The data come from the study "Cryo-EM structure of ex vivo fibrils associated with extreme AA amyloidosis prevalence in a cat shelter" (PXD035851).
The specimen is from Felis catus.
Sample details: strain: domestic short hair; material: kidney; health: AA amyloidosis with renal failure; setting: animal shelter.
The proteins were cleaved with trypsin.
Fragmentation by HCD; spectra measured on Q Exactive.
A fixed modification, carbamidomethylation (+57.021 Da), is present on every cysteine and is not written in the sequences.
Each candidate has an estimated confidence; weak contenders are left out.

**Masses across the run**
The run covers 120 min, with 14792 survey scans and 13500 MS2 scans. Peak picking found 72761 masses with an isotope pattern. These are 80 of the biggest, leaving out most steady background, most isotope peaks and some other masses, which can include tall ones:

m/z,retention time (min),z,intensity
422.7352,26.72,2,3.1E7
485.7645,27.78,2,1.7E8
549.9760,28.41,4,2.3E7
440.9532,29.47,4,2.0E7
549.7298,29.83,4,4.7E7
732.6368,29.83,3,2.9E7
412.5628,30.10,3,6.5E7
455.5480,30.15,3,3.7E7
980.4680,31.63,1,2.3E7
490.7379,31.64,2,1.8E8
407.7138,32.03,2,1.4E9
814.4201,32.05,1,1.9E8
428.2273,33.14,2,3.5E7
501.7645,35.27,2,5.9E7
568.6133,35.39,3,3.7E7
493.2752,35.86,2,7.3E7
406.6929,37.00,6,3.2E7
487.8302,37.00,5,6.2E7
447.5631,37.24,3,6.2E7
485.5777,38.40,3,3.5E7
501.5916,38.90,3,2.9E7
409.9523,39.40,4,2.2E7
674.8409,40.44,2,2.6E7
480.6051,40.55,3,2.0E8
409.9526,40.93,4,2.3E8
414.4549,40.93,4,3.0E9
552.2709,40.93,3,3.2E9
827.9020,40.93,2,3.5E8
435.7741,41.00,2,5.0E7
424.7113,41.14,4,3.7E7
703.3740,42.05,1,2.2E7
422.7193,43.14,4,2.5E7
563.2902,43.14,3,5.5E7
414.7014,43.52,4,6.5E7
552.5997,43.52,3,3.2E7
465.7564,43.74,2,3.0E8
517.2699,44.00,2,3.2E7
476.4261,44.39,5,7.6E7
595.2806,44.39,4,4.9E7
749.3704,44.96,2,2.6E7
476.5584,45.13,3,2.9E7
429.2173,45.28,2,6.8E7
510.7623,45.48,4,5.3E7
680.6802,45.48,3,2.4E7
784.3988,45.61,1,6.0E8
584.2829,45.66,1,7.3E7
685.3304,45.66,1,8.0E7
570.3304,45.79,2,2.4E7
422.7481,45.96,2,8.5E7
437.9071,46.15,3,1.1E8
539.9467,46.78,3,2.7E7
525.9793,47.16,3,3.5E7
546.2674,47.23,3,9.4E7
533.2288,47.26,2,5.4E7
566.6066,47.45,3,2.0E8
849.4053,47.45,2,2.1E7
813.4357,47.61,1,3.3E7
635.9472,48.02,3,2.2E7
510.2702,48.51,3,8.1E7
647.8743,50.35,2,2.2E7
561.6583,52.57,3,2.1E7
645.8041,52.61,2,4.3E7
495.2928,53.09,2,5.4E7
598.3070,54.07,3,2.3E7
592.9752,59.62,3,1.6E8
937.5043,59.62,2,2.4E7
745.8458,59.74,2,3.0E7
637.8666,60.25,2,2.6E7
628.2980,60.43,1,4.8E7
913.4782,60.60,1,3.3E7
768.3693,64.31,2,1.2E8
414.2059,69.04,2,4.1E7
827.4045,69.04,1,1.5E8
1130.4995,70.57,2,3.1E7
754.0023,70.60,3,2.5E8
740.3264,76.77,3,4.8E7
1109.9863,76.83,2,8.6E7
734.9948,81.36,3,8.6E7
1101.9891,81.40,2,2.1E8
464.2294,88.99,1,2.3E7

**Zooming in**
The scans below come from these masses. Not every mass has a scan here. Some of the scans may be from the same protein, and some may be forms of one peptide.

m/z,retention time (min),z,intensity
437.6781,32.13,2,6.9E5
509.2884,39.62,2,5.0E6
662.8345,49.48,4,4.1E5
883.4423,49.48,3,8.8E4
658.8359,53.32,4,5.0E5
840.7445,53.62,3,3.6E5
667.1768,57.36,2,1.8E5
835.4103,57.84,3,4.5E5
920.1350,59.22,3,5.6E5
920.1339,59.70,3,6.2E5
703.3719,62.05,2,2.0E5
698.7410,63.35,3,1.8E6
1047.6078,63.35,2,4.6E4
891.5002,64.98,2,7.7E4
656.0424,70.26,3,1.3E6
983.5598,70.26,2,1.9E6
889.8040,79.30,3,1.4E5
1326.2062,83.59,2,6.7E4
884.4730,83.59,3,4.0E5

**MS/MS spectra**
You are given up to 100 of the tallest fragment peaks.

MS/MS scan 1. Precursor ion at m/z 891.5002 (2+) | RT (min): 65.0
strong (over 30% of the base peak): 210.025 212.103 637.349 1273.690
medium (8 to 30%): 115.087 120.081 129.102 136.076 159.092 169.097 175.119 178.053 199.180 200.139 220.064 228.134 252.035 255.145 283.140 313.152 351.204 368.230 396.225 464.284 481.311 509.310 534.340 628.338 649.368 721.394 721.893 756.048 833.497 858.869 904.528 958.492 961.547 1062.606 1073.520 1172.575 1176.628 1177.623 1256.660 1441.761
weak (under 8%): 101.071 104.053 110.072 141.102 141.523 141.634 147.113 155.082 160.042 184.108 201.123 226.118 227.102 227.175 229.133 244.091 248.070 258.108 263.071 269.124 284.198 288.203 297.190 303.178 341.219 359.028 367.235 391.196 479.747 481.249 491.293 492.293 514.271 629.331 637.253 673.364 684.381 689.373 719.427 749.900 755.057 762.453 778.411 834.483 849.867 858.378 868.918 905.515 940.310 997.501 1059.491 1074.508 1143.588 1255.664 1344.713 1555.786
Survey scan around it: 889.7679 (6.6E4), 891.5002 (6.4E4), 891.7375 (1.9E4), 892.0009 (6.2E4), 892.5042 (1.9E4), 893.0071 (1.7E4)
Possible sequences: {"LLGGPAPNTGAALDFVLR": 0.99}
From: Collagen type VI alpha 3 chain (COL6A3, A0ABI7X184)
Peak identities:
- 120.081: imm. F
- 141.102: internal PA-CO
- 155.082: internal GP
- 169.097: internal PA
- 175.119: y1
- 184.108: internal PN-CO
- 199.180: a2
- 212.103: internal PN
- 226.118: internal GPA
- 227.175: b2
- 228.134: internal LGG
- 283.140: internal APN
- 284.198: b3
- 288.203: y2
- 313.152: internal PNT
- 341.219: b4
- 481.311: a6
- 491.293: b6-H2O
- 509.310: b6
- 534.340: y4
- 628.338: y12-H2O²⁺
- 637.349: y12²⁺
- 649.368: y5
- 721.394: y14²⁺
- 721.893: y14²⁺+i
- 749.900: y15²⁺
- 762.453: y6
- 778.411: y16²⁺
- 833.497: y7
- 904.528: y8
- 961.547: y9
- 1062.606: y10
- 1176.628: y11
- 1177.623: y11+i
- 1255.664: y12-H2O
- 1256.660: y12-NH3
- 1273.690: y12
- 1344.713: y13

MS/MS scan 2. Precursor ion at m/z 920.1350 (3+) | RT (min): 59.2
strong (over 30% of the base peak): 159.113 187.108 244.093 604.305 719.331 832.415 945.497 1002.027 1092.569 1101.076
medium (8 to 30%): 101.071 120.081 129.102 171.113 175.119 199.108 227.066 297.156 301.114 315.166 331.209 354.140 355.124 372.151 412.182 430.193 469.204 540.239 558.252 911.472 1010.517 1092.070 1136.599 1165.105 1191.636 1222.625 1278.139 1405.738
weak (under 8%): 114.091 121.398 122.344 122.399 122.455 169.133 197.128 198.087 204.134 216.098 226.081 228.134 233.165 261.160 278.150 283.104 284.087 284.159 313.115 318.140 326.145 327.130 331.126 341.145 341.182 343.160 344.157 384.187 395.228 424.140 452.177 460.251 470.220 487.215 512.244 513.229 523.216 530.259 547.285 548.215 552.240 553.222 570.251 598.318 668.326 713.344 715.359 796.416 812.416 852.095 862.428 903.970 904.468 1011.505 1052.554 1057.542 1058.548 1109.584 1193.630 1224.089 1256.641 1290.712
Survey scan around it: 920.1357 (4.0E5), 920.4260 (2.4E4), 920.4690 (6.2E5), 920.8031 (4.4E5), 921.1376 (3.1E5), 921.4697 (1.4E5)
Possible sequences: {"SVQDGAPTPVSGEKDVVFLIDGSEGVR": 0.99}
From: Collagen type VI alpha 3 chain (COL6A3, A0ABI7X184)
Peak identities:
- 101.071: imm. Q
- 120.081: imm. F
- 159.113: a2
- 169.133: internal PV-CO
- 171.113: internal PT-CO
- 175.119: y1
- 187.108: b2
- 197.128: internal PV
- 199.108: internal PT
- 216.098: internal QD-CO
- 228.134: internal VQ
- 233.165: internal FL-CO
- 244.093: internal QD
- 261.160: internal FL
- 284.159: internal PVS
- 297.156: b3-H2O
- 301.114: internal QDG
- 315.166: b3
- 331.126: internal GSEG
- 331.209: y3
- 341.145: internal DGAP
- 341.182: internal PVSG
- 343.160: internal VQD
- 372.151: internal QDGA
- 395.228: internal PTPV
- 412.182: b4-H2O
- 430.193: b4
- 460.251: y4
- 469.204: b5-H2O
- 487.215: b5
- 530.259: y5-NH3
- 540.239: b6-H2O
- 547.285: y5
- 558.252: b6
- 598.318: internal PVSGEK
- 604.305: y6
- 668.326: b14-H2O²⁺
- 719.331: y7
- 832.415: y8
- 903.970: y17²⁺
- 904.468: y17²⁺+i
- 945.497: y9
- 1002.027: y19²⁺
- 1052.554: y20²⁺
- 1092.070: y21-H2O²⁺
- 1092.569: y10
- 1101.076: y21²⁺
- 1136.599: y22²⁺
- 1165.105: y23²⁺
- 1191.636: y11
- 1222.625: y24²⁺
- 1278.139: y25-NH3²⁺
- 1290.712: y12
- 1405.738: y13

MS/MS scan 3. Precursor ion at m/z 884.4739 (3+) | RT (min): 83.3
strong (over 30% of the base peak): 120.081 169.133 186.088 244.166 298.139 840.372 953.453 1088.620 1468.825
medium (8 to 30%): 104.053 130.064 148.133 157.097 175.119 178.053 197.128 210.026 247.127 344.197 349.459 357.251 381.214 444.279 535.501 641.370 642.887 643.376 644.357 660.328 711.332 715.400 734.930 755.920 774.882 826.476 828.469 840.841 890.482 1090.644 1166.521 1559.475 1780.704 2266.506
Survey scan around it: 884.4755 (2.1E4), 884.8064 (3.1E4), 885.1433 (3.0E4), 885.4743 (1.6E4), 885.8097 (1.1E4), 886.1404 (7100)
Possible sequences: {"NADPAELELMVPSPVFILAAESLPK": 0.99}
From: Collagen type VI alpha 3 chain (COL6A3, A0ABI7X184)
Peak identities:
- 104.053: imm. M
- 120.081: imm. F
- 169.133: internal VP-CO
- 186.088: b2
- 197.128: internal VP
- 244.166: y2
- 298.139: internal PAE
- 344.197: internal PVF
- 357.251: y3
- 381.214: internal VPSP
- 444.279: y4
- 641.370: internal PSPVFI
- 642.887: y12²⁺
- 644.357: y6
- 711.332: b7
- 715.400: y7
- 734.930: y14²⁺
- 828.469: y8
- 840.372: b8
- 953.453: b9
- 1088.620: y10
- 1166.521: b11-NH3
- 1468.825: y14

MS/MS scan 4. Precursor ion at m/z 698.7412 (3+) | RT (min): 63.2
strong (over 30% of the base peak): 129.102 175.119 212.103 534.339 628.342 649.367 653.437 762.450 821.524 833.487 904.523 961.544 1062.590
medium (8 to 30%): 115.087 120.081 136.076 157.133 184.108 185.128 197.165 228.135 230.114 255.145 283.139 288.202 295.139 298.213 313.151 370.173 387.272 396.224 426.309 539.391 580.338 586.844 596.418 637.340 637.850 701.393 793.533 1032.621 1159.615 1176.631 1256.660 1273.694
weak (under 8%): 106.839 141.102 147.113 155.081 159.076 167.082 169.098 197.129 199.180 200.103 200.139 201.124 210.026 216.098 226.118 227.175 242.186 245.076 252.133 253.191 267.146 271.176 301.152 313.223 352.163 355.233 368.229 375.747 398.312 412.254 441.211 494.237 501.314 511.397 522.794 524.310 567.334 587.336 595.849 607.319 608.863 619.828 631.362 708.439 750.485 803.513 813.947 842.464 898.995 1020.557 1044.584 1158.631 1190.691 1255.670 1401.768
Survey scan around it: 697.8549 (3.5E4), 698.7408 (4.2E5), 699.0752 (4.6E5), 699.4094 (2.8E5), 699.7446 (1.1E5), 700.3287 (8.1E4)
Relative to scan 1, the neutral mass is about 312.22 Da heavier. The peaks in common include that scan's y6, y7, y8, y9, y10, y11, y12 and y12²⁺. Moved by the same mass: scan 1's b2 to 539.391 (b5 here), b3 to 596.418 (b6 here), b4 to 653.437 (b7 here), b6 to 821.524 (b9 here).
Possible sequences: {"KLALLGGPAPNTGAALDFVLR": 0.99}
From: Collagen type VI alpha 3 chain (COL6A3, A0ABI7X184)
Peak identities:
- 120.081: imm. F
- 141.102: internal PA-CO
- 155.081: internal GP
- 157.133: internal LA-CO
- 159.076: internal TG
- 169.098: internal PA
- 175.119: y1
- 184.108: internal PN-CO
- 185.128: internal LA
- 199.180: internal LL-CO
- 200.103: internal GAA
- 212.103: internal PN
- 216.098: internal NT
- 226.118: internal GPA
- 227.175: internal LL
- 228.135: internal LGG
- 230.114: internal TGA
- 242.186: b2
- 271.176: y2-NH3
- 283.139: internal APN
- 288.202: y2
- 295.139: internal PNT-H2O
- 298.213: internal LAL
- 301.152: internal TGAA
- 313.151: internal PNT
- 313.223: b3
- 355.233: internal ALLG
- 370.173: internal PNTG
- 375.747: b8²⁺
- 387.272: y3
- 398.312: a4
- 426.309: b4
- 441.211: internal PNTGA
- 511.397: a5
- 522.794: y10-H2O²⁺
- 534.339: y4
- 539.391: b5
- 567.334: b12²⁺
- 586.844: b13-H2O²⁺
- 587.336: b13-NH3²⁺
- 595.849: b13²⁺
- 596.418: b6
- 628.342: y12-H2O²⁺
- 631.362: b14²⁺
- 637.340: y12²⁺
- 649.367: y5
- 653.437: b7
- 750.485: b8
- 762.450: y6
- 793.533: a9
- 803.513: b9-H2O
- 821.524: b9
- 833.487: y7
- 904.523: y8
- 961.544: y9
- 1032.621: b11
- 1044.584: y10-H2O
- 1062.590: y10
- 1158.631: y11-H2O
- 1159.615: y11-NH3
- 1176.631: y11
- 1190.691: b13
- 1255.670: y12-H2O
- 1256.660: y12-NH3
- 1273.694: y12

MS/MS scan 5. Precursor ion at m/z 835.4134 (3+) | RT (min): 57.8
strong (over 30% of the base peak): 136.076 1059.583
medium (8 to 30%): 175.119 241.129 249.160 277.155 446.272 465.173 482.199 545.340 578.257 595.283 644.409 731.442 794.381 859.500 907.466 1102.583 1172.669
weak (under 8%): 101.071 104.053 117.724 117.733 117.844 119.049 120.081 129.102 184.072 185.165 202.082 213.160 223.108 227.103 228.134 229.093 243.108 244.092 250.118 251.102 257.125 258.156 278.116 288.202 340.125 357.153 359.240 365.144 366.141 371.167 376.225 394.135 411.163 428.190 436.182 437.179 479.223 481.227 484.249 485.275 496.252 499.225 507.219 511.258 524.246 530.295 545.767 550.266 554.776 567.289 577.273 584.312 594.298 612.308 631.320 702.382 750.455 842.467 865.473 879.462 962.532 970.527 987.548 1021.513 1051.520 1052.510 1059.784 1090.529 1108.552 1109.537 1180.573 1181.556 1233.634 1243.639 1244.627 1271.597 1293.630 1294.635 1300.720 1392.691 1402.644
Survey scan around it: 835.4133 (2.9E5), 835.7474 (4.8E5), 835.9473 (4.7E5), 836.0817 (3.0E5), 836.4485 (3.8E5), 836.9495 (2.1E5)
Possible sequences: {"TRPEFYLNSYMDQQSVVSAIR": 0.99}
From: Collagen type VI alpha 3 chain (COL6A3, A0ABI7X184)
Peak identities:
- 101.071: imm. Q
- 104.053: imm. M
- 120.081: imm. F
- 136.076: imm. Y
- 175.119: y1
- 241.129: b2-NH3
- 258.156: b2
- 288.202: y2
- 359.240: y3
- 365.144: internal NSY
- 446.272: y4
- 484.249: b4
- 485.275: y9-H2O²⁺
- 511.258: b8²⁺
- 545.340: y5
- 545.767: b9-H2O²⁺
- 554.776: b9²⁺
- 631.320: b5
- 644.409: y6
- 731.442: y7
- 794.381: b6
- 842.467: y8-NH3
- 859.500: y8
- 907.466: b7
- 970.527: y9-NH3
- 987.548: y9
- 1021.513: b8
- 1090.529: b9-H2O
- 1102.583: y10
- 1108.552: b9
- 1233.634: y11
- 1271.597: b10
- 1402.644: b11

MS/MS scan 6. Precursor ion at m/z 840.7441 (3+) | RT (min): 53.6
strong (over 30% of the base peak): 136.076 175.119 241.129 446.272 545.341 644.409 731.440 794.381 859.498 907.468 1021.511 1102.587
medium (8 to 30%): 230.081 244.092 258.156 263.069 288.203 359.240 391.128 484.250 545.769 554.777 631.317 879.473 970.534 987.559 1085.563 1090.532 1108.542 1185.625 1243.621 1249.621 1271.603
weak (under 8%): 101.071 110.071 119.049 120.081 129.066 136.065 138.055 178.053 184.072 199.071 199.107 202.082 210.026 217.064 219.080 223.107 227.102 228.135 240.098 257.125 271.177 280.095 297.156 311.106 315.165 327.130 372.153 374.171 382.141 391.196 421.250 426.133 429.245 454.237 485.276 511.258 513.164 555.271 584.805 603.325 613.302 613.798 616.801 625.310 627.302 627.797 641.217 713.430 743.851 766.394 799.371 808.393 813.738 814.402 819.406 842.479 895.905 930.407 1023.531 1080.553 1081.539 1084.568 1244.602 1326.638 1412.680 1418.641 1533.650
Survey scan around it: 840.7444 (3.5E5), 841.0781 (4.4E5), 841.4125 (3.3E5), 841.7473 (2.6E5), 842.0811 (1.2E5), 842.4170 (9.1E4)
Against scan 5, the neutral mass is about 15.99 Da heavier. Recurring here: scan 5's y3, y4, y5, y6, y7, y8, y9 and y10. Moved by the same mass: that scan's b11 to 1418.641, y11 to 1249.621.
Possible sequences: {"TRPEFYLNSYM[Oxidation]DQQSVVSAIR": 0.99}
From: Collagen type VI alpha 3 chain (COL6A3, A0ABI7X184)
Peak identities:
- 101.071: imm. Q
- 120.081: imm. F
- 136.076: imm. Y
- 175.119: y1
- 184.072: internal NS-H2O
- 199.107: internal PE-CO
- 202.082: internal NS
- 227.102: internal PE
- 228.135: internal LN
- 241.129: b2-NH3
- 244.092: internal DQ
- 257.125: internal QQ
- 258.156: b2
- 263.069: internal M[Oxidation]D
- 271.177: y2-NH3
- 288.203: y2
- 297.156: internal LNS-H2O
- 311.106: internal YM[Oxidation]
- 315.165: internal LNS
- 359.240: y3
- 372.153: internal DQQ
- 374.171: internal PEF
- 391.128: internal M[Oxidation]DQ
- 391.196: internal YLN
- 421.250: y8-H2O²⁺
- 426.133: internal YM[Oxidation]D
- 429.245: y4-NH3
- 446.272: y4
- 454.237: b7²⁺
- 484.250: b4
- 485.276: y9-H2O²⁺
- 511.258: b8²⁺
- 513.164: internal SYM[Oxidation]D
- 545.341: y5
- 545.769: b9-H2O²⁺
- 554.777: b9²⁺
- 603.325: a5
- 613.302: b5-H2O
- 616.801: y11-NH3²⁺
- 625.310: y11²⁺
- 627.302: b10-H2O²⁺
- 627.797: b10-NH3²⁺
- 631.317: b5
- 644.409: y6
- 713.430: y7-H2O
- 731.440: y7
- 794.381: b6
- 819.406: parent-CH4SO³⁺
- 842.479: y8-NH3
- 859.498: y8
- 879.473: a7
- 907.468: b7
- 970.534: y9-NH3
- 987.559: y9
- 1021.511: b8
- 1080.553: a9
- 1084.568: y10-H2O
- 1085.563: y10-NH3
- 1090.532: b9-H2O
- 1102.587: y10
- 1108.542: b9
- 1185.625: y11-CH4SO
- 1249.621: y11
- 1271.603: b10
- 1412.680: y12
- 1418.641: b11

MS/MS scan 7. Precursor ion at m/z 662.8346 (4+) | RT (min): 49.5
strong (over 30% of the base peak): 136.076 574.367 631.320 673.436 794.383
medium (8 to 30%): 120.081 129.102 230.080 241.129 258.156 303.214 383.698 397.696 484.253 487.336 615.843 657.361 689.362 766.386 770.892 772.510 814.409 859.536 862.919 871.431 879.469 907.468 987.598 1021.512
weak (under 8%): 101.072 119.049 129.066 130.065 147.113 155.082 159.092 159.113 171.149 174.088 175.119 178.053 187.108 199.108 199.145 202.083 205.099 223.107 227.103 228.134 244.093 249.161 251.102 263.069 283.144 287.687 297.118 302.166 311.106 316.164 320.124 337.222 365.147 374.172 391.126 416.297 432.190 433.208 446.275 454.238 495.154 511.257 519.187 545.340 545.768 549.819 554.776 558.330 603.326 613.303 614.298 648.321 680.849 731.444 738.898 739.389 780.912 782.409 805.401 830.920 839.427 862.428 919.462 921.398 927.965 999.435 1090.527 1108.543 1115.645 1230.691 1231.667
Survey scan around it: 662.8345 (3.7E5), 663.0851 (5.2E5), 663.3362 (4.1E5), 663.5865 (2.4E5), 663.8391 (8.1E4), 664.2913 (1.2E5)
Relative to scan 6, this peptide measures about 128.10 Da heavier. The peaks in common include that scan's b5, b6, b7, b7²⁺, b8, b8²⁺, b9 and b9²⁺. Moved by the same mass: scan 6's y1 to 303.214 (y2 here), y2 to 416.297 (y3 here), y3 to 487.336 (y4 here), y4 to 574.367 (y5 here), y5 to 673.436 (y6 here).
Possible sequences: {"TRPEFYLNSYM[Oxidation]DQQSVVSAIRK": 0.99}
From: Collagen type VI alpha 3 chain (COL6A3, A0ABI7X184)
Peak identities:
- 101.072: imm. Q
- 120.081: imm. F
- 129.102: y1-H2O
- 136.076: imm. Y
- 147.113: y1
- 159.113: internal SV-CO
- 171.149: internal VV-CO
- 174.088: internal NS-CO
- 187.108: internal SV
- 199.108: internal PE-CO
- 199.145: internal VV
- 202.083: internal NS
- 223.107: internal SY-CO
- 227.103: internal PE
- 228.134: internal LN
- 241.129: b2-NH3
- 244.093: internal DQ
- 251.102: internal SY
- 258.156: b2
- 263.069: internal M[Oxidation]D
- 287.687: y5²⁺
- 303.214: y2
- 311.106: internal YM[Oxidation]
- 316.164: b5²⁺
- 337.222: y6²⁺
- 365.147: internal NSY
- 374.172: internal PEF
- 391.126: internal M[Oxidation]DQ
- 397.696: b6²⁺
- 416.297: y3
- 454.238: b7²⁺
- 484.253: b4
- 487.336: y4
- 511.257: b8²⁺
- 519.187: internal M[Oxidation]DQQ
- 545.768: b9-H2O²⁺
- 549.819: y10-NH3²⁺
- 554.776: b9²⁺
- 558.330: y10²⁺
- 574.367: y5
- 603.326: a5
- 614.298: b5-NH3
- 615.843: y11²⁺
- 631.320: b5
- 657.361: y12-CH4SO²⁺
- 673.436: y6
- 680.849: y12-NH3²⁺
- 689.362: y12²⁺
- 738.898: y13-CH4SO²⁺
- 766.386: a6
- 770.892: y13²⁺
- 772.510: y7
- 782.409: y14-CH4SO²⁺
- 794.383: b6
- 805.401: y14-H2O²⁺
- 814.409: y14²⁺
- 839.427: y15-CH4SO²⁺
- 859.536: y8
- 862.428: y15-H2O²⁺
- 862.919: y15-NH3²⁺
- 871.431: y15²⁺
- 879.469: a7
- 907.468: b7
- 919.462: y16-NH3²⁺
- 927.965: y16²⁺
- 987.598: y9
- 1021.512: b8
- 1090.527: b9-H2O
- 1108.543: b9
- 1115.645: y10
- 1230.691: y11

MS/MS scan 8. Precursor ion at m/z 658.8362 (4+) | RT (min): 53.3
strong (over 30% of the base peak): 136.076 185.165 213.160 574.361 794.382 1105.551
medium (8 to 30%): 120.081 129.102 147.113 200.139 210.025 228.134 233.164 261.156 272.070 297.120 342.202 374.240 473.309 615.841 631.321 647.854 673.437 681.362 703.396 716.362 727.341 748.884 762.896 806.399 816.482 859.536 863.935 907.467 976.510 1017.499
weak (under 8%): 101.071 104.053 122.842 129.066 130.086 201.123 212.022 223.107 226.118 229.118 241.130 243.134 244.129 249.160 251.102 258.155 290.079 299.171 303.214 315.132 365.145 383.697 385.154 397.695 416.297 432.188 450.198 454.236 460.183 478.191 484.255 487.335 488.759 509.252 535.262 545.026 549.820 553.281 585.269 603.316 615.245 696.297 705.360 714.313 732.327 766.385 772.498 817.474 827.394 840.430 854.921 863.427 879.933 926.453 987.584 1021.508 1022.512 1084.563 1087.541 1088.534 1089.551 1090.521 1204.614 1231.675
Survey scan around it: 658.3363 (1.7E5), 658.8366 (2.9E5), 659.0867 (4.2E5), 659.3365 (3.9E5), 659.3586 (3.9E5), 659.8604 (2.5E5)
Compared with scan 7, the neutral mass is about 15.99 Da lighter. Shared peaks include scan 7's y3, y4, y5, y6, y7, y8, y9 and y11²⁺. Moved by the same mass, divided by the ion's charge: that scan's y12²⁺ to 681.362, y13²⁺ to 762.896, y15²⁺ to 863.427.
Possible sequences: {"TRPEFYLNSYMDQQSVVSAIRK": 0.99}
From: Collagen type VI alpha 3 chain (COL6A3, A0ABI7X184)
Peak identities:
- 101.071: imm. Q
- 104.053: imm. M
- 120.081: imm. F
- 129.102: y1-H2O
- 130.086: y1-NH3
- 136.076: imm. Y
- 147.113: y1
- 200.139: y3-NH3²⁺
- 241.130: b2-NH3
- 258.155: b2
- 303.214: y2
- 365.145: internal NSY
- 397.695: b6²⁺
- 416.297: y3
- 454.236: b7²⁺
- 484.255: b4
- 487.335: y4
- 549.820: y10-NH3²⁺
- 574.361: y5
- 615.841: y11²⁺
- 631.321: b5
- 673.437: y6
- 681.362: y12²⁺
- 762.896: y13²⁺
- 766.385: a6
- 772.498: y7
- 794.382: b6
- 854.921: y15-NH3²⁺
- 859.536: y8
- 863.427: y15²⁺
- 863.935: y15²⁺+i
- 907.467: b7
- 987.584: y9
- 1021.508: b8
- 1022.512: b8+i
- 1090.521: b9-H2O

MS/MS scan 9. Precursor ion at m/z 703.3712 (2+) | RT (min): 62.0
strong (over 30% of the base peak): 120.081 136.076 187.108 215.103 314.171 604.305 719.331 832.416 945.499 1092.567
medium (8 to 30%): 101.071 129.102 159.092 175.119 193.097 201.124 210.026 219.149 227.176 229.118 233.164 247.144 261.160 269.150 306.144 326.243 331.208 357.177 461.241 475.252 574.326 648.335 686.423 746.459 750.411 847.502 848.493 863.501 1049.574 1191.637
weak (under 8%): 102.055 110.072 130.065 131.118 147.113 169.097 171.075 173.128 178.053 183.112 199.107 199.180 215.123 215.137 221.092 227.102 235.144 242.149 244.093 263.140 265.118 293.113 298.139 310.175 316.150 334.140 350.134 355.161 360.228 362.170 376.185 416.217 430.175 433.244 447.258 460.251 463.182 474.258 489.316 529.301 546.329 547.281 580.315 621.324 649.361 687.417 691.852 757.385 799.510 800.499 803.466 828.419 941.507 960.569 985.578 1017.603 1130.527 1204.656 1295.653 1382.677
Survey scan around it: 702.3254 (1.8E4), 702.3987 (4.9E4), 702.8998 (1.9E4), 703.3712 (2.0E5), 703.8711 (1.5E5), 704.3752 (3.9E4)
Relative to scan 2, this peptide measures about 1352.66 Da lighter. The peaks in common include that scan's y4, y5, y6, y7, y8, y9, y10 and y11.
Possible sequences: {"DVVFLIDGSEGVR": 0.99}
From: Collagen type VI alpha 3 chain (COL6A3, A0ABI7X184)
Peak identities:
- 102.055: imm. E
- 120.081: imm. F
- 175.119: y1
- 187.108: a2
- 199.180: internal LI-CO
- 201.124: internal ID-CO
- 215.103: b2
- 219.149: internal VF-CO
- 227.176: internal LI
- 229.118: internal ID
- 233.164: internal FL-CO
- 247.144: internal VF
- 261.160: internal FL
- 314.171: b3
- 331.208: y3
- 360.228: internal VFL
- 433.244: a4
- 460.251: y4
- 461.241: b4
- 546.329: a5
- 547.281: y5
- 574.326: b5
- 604.305: y6
- 719.331: y7
- 832.416: y8
- 945.499: y9
- 1092.567: y10
- 1191.637: y11

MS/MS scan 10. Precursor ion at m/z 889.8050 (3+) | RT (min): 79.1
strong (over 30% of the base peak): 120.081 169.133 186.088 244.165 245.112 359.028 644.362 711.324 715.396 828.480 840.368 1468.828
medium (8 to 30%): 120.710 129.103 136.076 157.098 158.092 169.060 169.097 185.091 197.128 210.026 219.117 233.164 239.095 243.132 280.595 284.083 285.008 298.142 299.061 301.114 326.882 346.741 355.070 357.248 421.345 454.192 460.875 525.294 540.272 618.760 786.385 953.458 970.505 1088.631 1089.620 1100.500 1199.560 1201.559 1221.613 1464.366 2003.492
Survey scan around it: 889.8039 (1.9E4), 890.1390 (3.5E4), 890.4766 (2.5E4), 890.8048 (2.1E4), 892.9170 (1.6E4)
Compared with scan 3, the neutral mass is about 15.99 Da heavier. Shared peaks include that scan's b9, y2, y3, y6, y7, y8, y10 and y14.
Possible sequences: {"NADPAELELM[Oxidation]VPSPVFILAAESLPK": 0.99}
From: Collagen type VI alpha 3 chain (COL6A3, A0ABI7X184)
Peak identities:
- 120.081: imm. F
- 129.103: y1-H2O
- 157.098: internal PS-CO
- 158.092: a2
- 169.060: b2-NH3
- 169.097: internal PA
- 169.133: internal VP-CO
- 185.091: internal PS
- 186.088: b2
- 197.128: internal VP
- 243.132: internal EL
- 244.165: y2
- 284.083: b3-NH3
- 301.114: b3
- 357.248: y3
- 644.362: y6
- 711.324: b7
- 715.396: y7
- 828.480: y8
- 840.368: b8
- 953.458: b9
- 1088.631: y10
- 1100.500: b10
- 1199.560: b11
- 1468.828: y14

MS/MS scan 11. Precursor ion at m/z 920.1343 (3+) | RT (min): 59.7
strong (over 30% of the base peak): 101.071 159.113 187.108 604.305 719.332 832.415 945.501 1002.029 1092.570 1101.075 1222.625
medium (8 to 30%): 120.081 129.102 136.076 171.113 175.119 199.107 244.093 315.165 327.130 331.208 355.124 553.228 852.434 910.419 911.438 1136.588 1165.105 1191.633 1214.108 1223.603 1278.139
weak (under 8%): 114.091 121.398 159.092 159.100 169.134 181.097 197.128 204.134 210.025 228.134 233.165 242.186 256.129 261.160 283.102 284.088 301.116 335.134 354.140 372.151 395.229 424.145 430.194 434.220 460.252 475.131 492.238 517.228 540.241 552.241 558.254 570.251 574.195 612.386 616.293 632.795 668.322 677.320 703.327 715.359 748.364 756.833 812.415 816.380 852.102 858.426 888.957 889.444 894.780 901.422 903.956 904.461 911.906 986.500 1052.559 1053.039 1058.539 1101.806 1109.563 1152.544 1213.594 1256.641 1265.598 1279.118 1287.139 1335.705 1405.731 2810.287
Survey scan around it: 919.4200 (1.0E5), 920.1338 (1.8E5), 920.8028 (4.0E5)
Same precursor as scan 2. Recurring here: scan 2's y11, y13, y19²⁺, y20²⁺, y21²⁺, y22²⁺, y23²⁺ and y24²⁺.
Possible sequences: {"SVQDGAPTPVSGEKDVVFLIDGSEGVR": 0.99}
From: Collagen type VI alpha 3 chain (COL6A3, A0ABI7X184)
Peak identities:
- 101.071: imm. Q
- 120.081: imm. F
- 159.113: a2
- 169.134: internal PV-CO
- 171.113: internal PT-CO
- 175.119: y1
- 181.097: internal PT-H2O
- 187.108: b2
- 197.128: internal PV
- 199.107: internal PT
- 228.134: internal VQ
- 233.165: internal FL-CO
- 244.093: internal QD
- 261.160: internal FL
- 301.116: internal QDG
- 315.165: b3
- 331.208: y3
- 372.151: internal QDGA
- 395.229: internal PTPV
- 430.194: b4
- 460.252: y4
- 540.241: b6-H2O
- 558.254: b6
- 604.305: y6
- 719.332: y7
- 832.415: y8
- 945.501: y9
- 1002.029: y19²⁺
- 1052.559: y20²⁺
- 1092.570: y10
- 1101.075: y21²⁺
- 1136.588: y22²⁺
- 1165.105: y23²⁺
- 1191.633: y11
- 1214.108: y24-NH3²⁺
- 1222.625: y24²⁺
- 1278.139: y25-NH3²⁺
- 1405.731: y13

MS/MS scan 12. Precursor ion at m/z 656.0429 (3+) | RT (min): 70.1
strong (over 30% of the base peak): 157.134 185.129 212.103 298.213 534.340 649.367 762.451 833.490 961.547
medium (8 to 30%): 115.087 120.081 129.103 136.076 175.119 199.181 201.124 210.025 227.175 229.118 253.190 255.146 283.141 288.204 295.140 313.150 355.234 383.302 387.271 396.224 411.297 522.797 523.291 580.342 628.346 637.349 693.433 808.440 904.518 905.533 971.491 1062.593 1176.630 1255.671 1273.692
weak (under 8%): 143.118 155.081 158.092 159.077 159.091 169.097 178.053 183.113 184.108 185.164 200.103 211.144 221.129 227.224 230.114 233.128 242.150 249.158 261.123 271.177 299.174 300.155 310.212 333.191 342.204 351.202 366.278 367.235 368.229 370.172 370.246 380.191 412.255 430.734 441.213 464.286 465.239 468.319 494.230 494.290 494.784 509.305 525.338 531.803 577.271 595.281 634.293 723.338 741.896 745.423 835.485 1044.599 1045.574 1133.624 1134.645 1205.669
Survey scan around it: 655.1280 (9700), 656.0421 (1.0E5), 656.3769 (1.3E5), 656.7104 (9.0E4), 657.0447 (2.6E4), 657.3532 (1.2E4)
Relative to scan 4, the neutral mass is about 128.09 Da lighter. The peaks in common include that scan's y4, y5, y6, y7, y9, y11, y12 and y12²⁺. Shifted by that mass: scan 4's b3 to 185.129 (b2 here), b4 to 298.213 (b3 here), b5 to 411.297 (b4 here), b6 to 468.319 (b5 here), b7 to 525.338 (b6 here).
Possible sequences: {"LALLGGPAPNTGAALDFVLR": 0.99}
From: Collagen type VI alpha 3 chain (COL6A3, A0ABI7X184)
Peak identities:
- 120.081: imm. F
- 155.081: internal GP
- 157.134: a2
- 158.092: y1-NH3
- 159.077: internal TG
- 169.097: internal PA
- 175.119: y1
- 184.108: internal PN-CO
- 185.129: b2
- 199.181: internal LL-CO
- 200.103: internal GAA
- 201.124: internal LD-CO
- 212.103: internal PN
- 227.175: internal LL
- 229.118: internal LD
- 230.114: internal TGA
- 271.177: y2-NH3
- 283.141: internal APN
- 288.204: y2
- 295.140: internal PNT-H2O
- 298.213: b3
- 300.155: internal ALD
- 313.150: internal PNT
- 355.234: internal ALLG
- 370.172: internal PNTG
- 370.246: y3-NH3
- 380.191: internal PAPN
- 383.302: a4
- 387.271: y3
- 411.297: b4
- 468.319: b5
- 522.797: y10-H2O²⁺
- 523.291: y10-NH3²⁺
- 525.338: b6
- 531.803: y10²⁺
- 534.340: y4
- 628.346: y12-H2O²⁺
- 637.349: y12²⁺
- 649.367: y5
- 693.433: b8
- 745.423: y6-NH3
- 762.451: y6
- 833.490: y7
- 904.518: b10
- 961.547: y9
- 1045.574: b12-NH3
- 1062.593: b12
- 1133.624: b13
- 1176.630: y11
- 1255.671: y12-H2O
- 1273.692: y12

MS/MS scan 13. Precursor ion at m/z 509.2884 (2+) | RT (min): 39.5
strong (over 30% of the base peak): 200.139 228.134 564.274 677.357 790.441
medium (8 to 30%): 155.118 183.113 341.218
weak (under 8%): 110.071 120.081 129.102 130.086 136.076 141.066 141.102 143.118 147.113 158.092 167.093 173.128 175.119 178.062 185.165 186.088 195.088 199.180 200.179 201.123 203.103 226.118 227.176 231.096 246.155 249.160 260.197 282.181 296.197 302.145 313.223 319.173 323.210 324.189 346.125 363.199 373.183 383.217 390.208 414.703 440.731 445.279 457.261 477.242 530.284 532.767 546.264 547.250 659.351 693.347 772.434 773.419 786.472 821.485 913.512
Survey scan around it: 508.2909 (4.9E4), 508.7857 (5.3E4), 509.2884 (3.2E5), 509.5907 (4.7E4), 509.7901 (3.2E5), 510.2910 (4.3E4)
Possible sequences: {"NILISSAGSR": 0.99}
From: Collagen type VI alpha 3 chain (COL6A3, A0ABI7X184)
Peak identities:
- 158.092: y1-NH3
- 173.128: internal IS-CO
- 175.119: y1
- 183.113: internal IS-H2O
- 199.180: internal IL-CO
- 200.139: a2
- 201.123: internal IS
- 227.176: internal IL
- 228.134: b2
- 302.145: y3-NH3
- 313.223: a3
- 319.173: y3
- 323.210: b3-H2O
- 324.189: b3-NH3
- 341.218: b3
- 373.183: y4-NH3
- 390.208: y4
- 477.242: y5
- 546.264: y6-H2O
- 547.250: y6-NH3
- 564.274: y6
- 659.351: y7-H2O
- 677.357: y7
- 772.434: y8-H2O
- 773.419: y8-NH3
- 790.441: y8

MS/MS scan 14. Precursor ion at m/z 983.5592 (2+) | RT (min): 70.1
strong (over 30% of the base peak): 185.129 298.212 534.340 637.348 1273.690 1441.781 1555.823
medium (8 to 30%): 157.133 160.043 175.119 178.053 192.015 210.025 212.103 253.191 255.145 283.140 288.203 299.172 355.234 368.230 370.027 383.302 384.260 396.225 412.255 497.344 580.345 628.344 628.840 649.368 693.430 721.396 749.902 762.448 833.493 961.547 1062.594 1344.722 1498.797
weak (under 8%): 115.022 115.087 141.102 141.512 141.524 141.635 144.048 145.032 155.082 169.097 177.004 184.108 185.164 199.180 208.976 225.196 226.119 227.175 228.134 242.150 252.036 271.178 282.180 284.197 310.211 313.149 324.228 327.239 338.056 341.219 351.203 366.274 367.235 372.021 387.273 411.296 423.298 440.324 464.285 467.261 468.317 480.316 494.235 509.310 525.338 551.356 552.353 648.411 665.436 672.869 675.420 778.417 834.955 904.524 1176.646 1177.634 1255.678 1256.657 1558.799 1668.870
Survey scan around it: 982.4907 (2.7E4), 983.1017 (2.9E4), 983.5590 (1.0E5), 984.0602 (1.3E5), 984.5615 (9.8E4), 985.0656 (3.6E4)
The same neutral mass as scan 12, at another charge and at about the same time. Shared peaks include that scan's y4, y5, y6, y7, y9, y11, y12 and y12²⁺.
Possible sequences: {"LALLGGPAPNTGAALDFVLR": 0.99}
From: Collagen type VI alpha 3 chain (COL6A3, A0ABI7X184)
Peak identities:
- 141.102: internal PA-CO
- 155.082: internal GP
- 157.133: a2
- 169.097: internal PA
- 175.119: y1
- 184.108: internal PN-CO
- 185.129: b2
- 199.180: internal LL-CO
- 212.103: internal PN
- 226.119: internal GPA
- 227.175: internal LL
- 228.134: internal LGG
- 271.178: y2-NH3
- 283.140: internal APN
- 284.197: internal LLG
- 288.203: y2
- 298.212: b3
- 313.149: internal PNT
- 341.219: internal LLGG
- 355.234: internal ALLG
- 383.302: a4
- 387.273: y3
- 411.296: b4
- 440.324: a5
- 468.317: b5
- 497.344: a6
- 525.338: b6
- 534.340: y4
- 628.344: y12-H2O²⁺
- 628.840: y12-NH3²⁺
- 637.348: y12²⁺
- 649.368: y5
- 665.436: a8
- 672.869: y13²⁺
- 675.420: b8-H2O
- 693.430: b8
- 721.396: y14²⁺
- 749.902: y15²⁺
- 762.448: y6
- 778.417: y16²⁺
- 833.493: y7
- 834.955: y17²⁺
- 904.524: b10
- 961.547: y9
- 1062.594: b12
- 1176.646: y11
- 1255.678: y12-H2O
- 1256.657: y12-NH3
- 1273.690: y12
- 1344.722: y13
- 1441.781: y14
- 1498.797: y15
- 1555.823: y16

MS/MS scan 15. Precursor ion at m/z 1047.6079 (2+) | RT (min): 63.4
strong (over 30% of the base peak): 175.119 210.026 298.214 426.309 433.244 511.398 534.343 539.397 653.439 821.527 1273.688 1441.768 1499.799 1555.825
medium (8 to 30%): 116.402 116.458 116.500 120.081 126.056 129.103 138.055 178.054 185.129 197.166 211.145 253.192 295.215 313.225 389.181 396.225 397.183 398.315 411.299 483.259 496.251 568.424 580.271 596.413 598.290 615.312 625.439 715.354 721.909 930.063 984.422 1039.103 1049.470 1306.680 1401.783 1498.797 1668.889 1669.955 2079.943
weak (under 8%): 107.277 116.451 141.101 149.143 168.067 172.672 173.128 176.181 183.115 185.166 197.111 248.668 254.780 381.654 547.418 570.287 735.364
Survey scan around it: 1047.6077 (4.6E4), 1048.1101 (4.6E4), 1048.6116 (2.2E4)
Same neutral mass as scan 4, in a different charge state and at about the same time. Recurring here: that scan's b4, b5, b6, b7, b9, y1, y4 and y12.
Possible sequences: {"KLALLGGPAPNTGAALDFVLR": 0.90}
From: Collagen type VI alpha 3 chain (COL6A3, A0ABI7X184)
Peak identities:
- 120.081: imm. F
- 175.119: y1
- 185.129: internal LA
- 295.215: b3-H2O
- 298.214: internal LAL
- 313.225: b3
- 398.315: a4
- 411.299: internal LALL
- 426.309: b4
- 511.398: a5
- 534.343: y4
- 539.397: b5
- 596.413: b6
- 625.439: a7
- 653.439: b7
- 821.527: b9
- 1039.103: parent-NH3²⁺
- 1273.688: y12
- 1441.768: y14
- 1498.797: y15
- 1499.799: y15+i
- 1555.825: y16
- 1668.889: y17

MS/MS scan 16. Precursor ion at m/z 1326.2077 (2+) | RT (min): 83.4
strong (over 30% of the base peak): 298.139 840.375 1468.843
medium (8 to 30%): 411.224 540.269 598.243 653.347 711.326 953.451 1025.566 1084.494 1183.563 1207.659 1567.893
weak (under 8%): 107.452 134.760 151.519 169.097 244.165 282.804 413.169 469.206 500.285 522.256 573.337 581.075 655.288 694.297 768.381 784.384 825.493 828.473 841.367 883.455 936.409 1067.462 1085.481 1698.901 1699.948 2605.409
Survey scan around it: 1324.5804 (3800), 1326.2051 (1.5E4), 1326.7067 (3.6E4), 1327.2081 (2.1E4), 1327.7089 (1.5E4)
The same neutral mass as scan 3, at another charge and at about the same time. Shared peaks include scan 3's b7, b8, b9, y2, y8 and y14.
Possible sequences: {"NADPAELELMVPSPVFILAAESLPK": 0.90}
From: Collagen type VI alpha 3 chain (COL6A3, A0ABI7X184)
Peak identities:
- 169.097: internal PA
- 244.165: y2
- 298.139: internal PAE
- 411.224: internal PAEL
- 469.206: b5
- 540.269: internal PAELE
- 598.243: b6
- 653.347: internal PAELEL
- 694.297: b7-NH3
- 711.326: b7
- 828.473: y8
- 840.375: b8
- 953.451: b9
- 1067.462: b10-NH3
- 1084.494: b10
- 1183.563: b11
- 1468.843: y14
- 1567.893: y15

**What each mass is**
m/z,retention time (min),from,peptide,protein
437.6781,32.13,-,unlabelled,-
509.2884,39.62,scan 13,NILISSAGSR,COL6A3
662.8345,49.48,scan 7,TRPEFYLNSYM[Oxidation]DQQSVVSAIRK,COL6A3
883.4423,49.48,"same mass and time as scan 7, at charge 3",TRPEFYLNSYM[Oxidation]DQQSVVSAIRK,COL6A3
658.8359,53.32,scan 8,TRPEFYLNSYMDQQSVVSAIRK,COL6A3
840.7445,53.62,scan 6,TRPEFYLNSYM[Oxidation]DQQSVVSAIR,COL6A3
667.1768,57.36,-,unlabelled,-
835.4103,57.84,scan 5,TRPEFYLNSYMDQQSVVSAIR,COL6A3
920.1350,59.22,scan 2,SVQDGAPTPVSGEKDVVFLIDGSEGVR,COL6A3
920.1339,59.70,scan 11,SVQDGAPTPVSGEKDVVFLIDGSEGVR,COL6A3
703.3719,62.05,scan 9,DVVFLIDGSEGVR,COL6A3
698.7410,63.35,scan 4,KLALLGGPAPNTGAALDFVLR,COL6A3
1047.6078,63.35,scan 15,KLALLGGPAPNTGAALDFVLR,COL6A3
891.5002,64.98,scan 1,LLGGPAPNTGAALDFVLR,COL6A3
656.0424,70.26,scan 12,LALLGGPAPNTGAALDFVLR,COL6A3
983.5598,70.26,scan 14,LALLGGPAPNTGAALDFVLR,COL6A3
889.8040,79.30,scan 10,NADPAELELM[Oxidation]VPSPVFILAAESLPK,COL6A3
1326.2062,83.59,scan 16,NADPAELELMVPSPVFILAAESLPK,COL6A3
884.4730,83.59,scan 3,NADPAELELMVPSPVFILAAESLPK,COL6A3

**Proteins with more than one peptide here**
- Scans 1, 2, 3, 4, 5, 6, 7, 8, 9, 10, 11, 12, 13, 14, 15 and 16: 9 peptides of Collagen type VI alpha 3 chain (COL6A3, A0ABI7X184). These scans cover residues 771-795, 809-835 and 870-921 of its 2972 residues.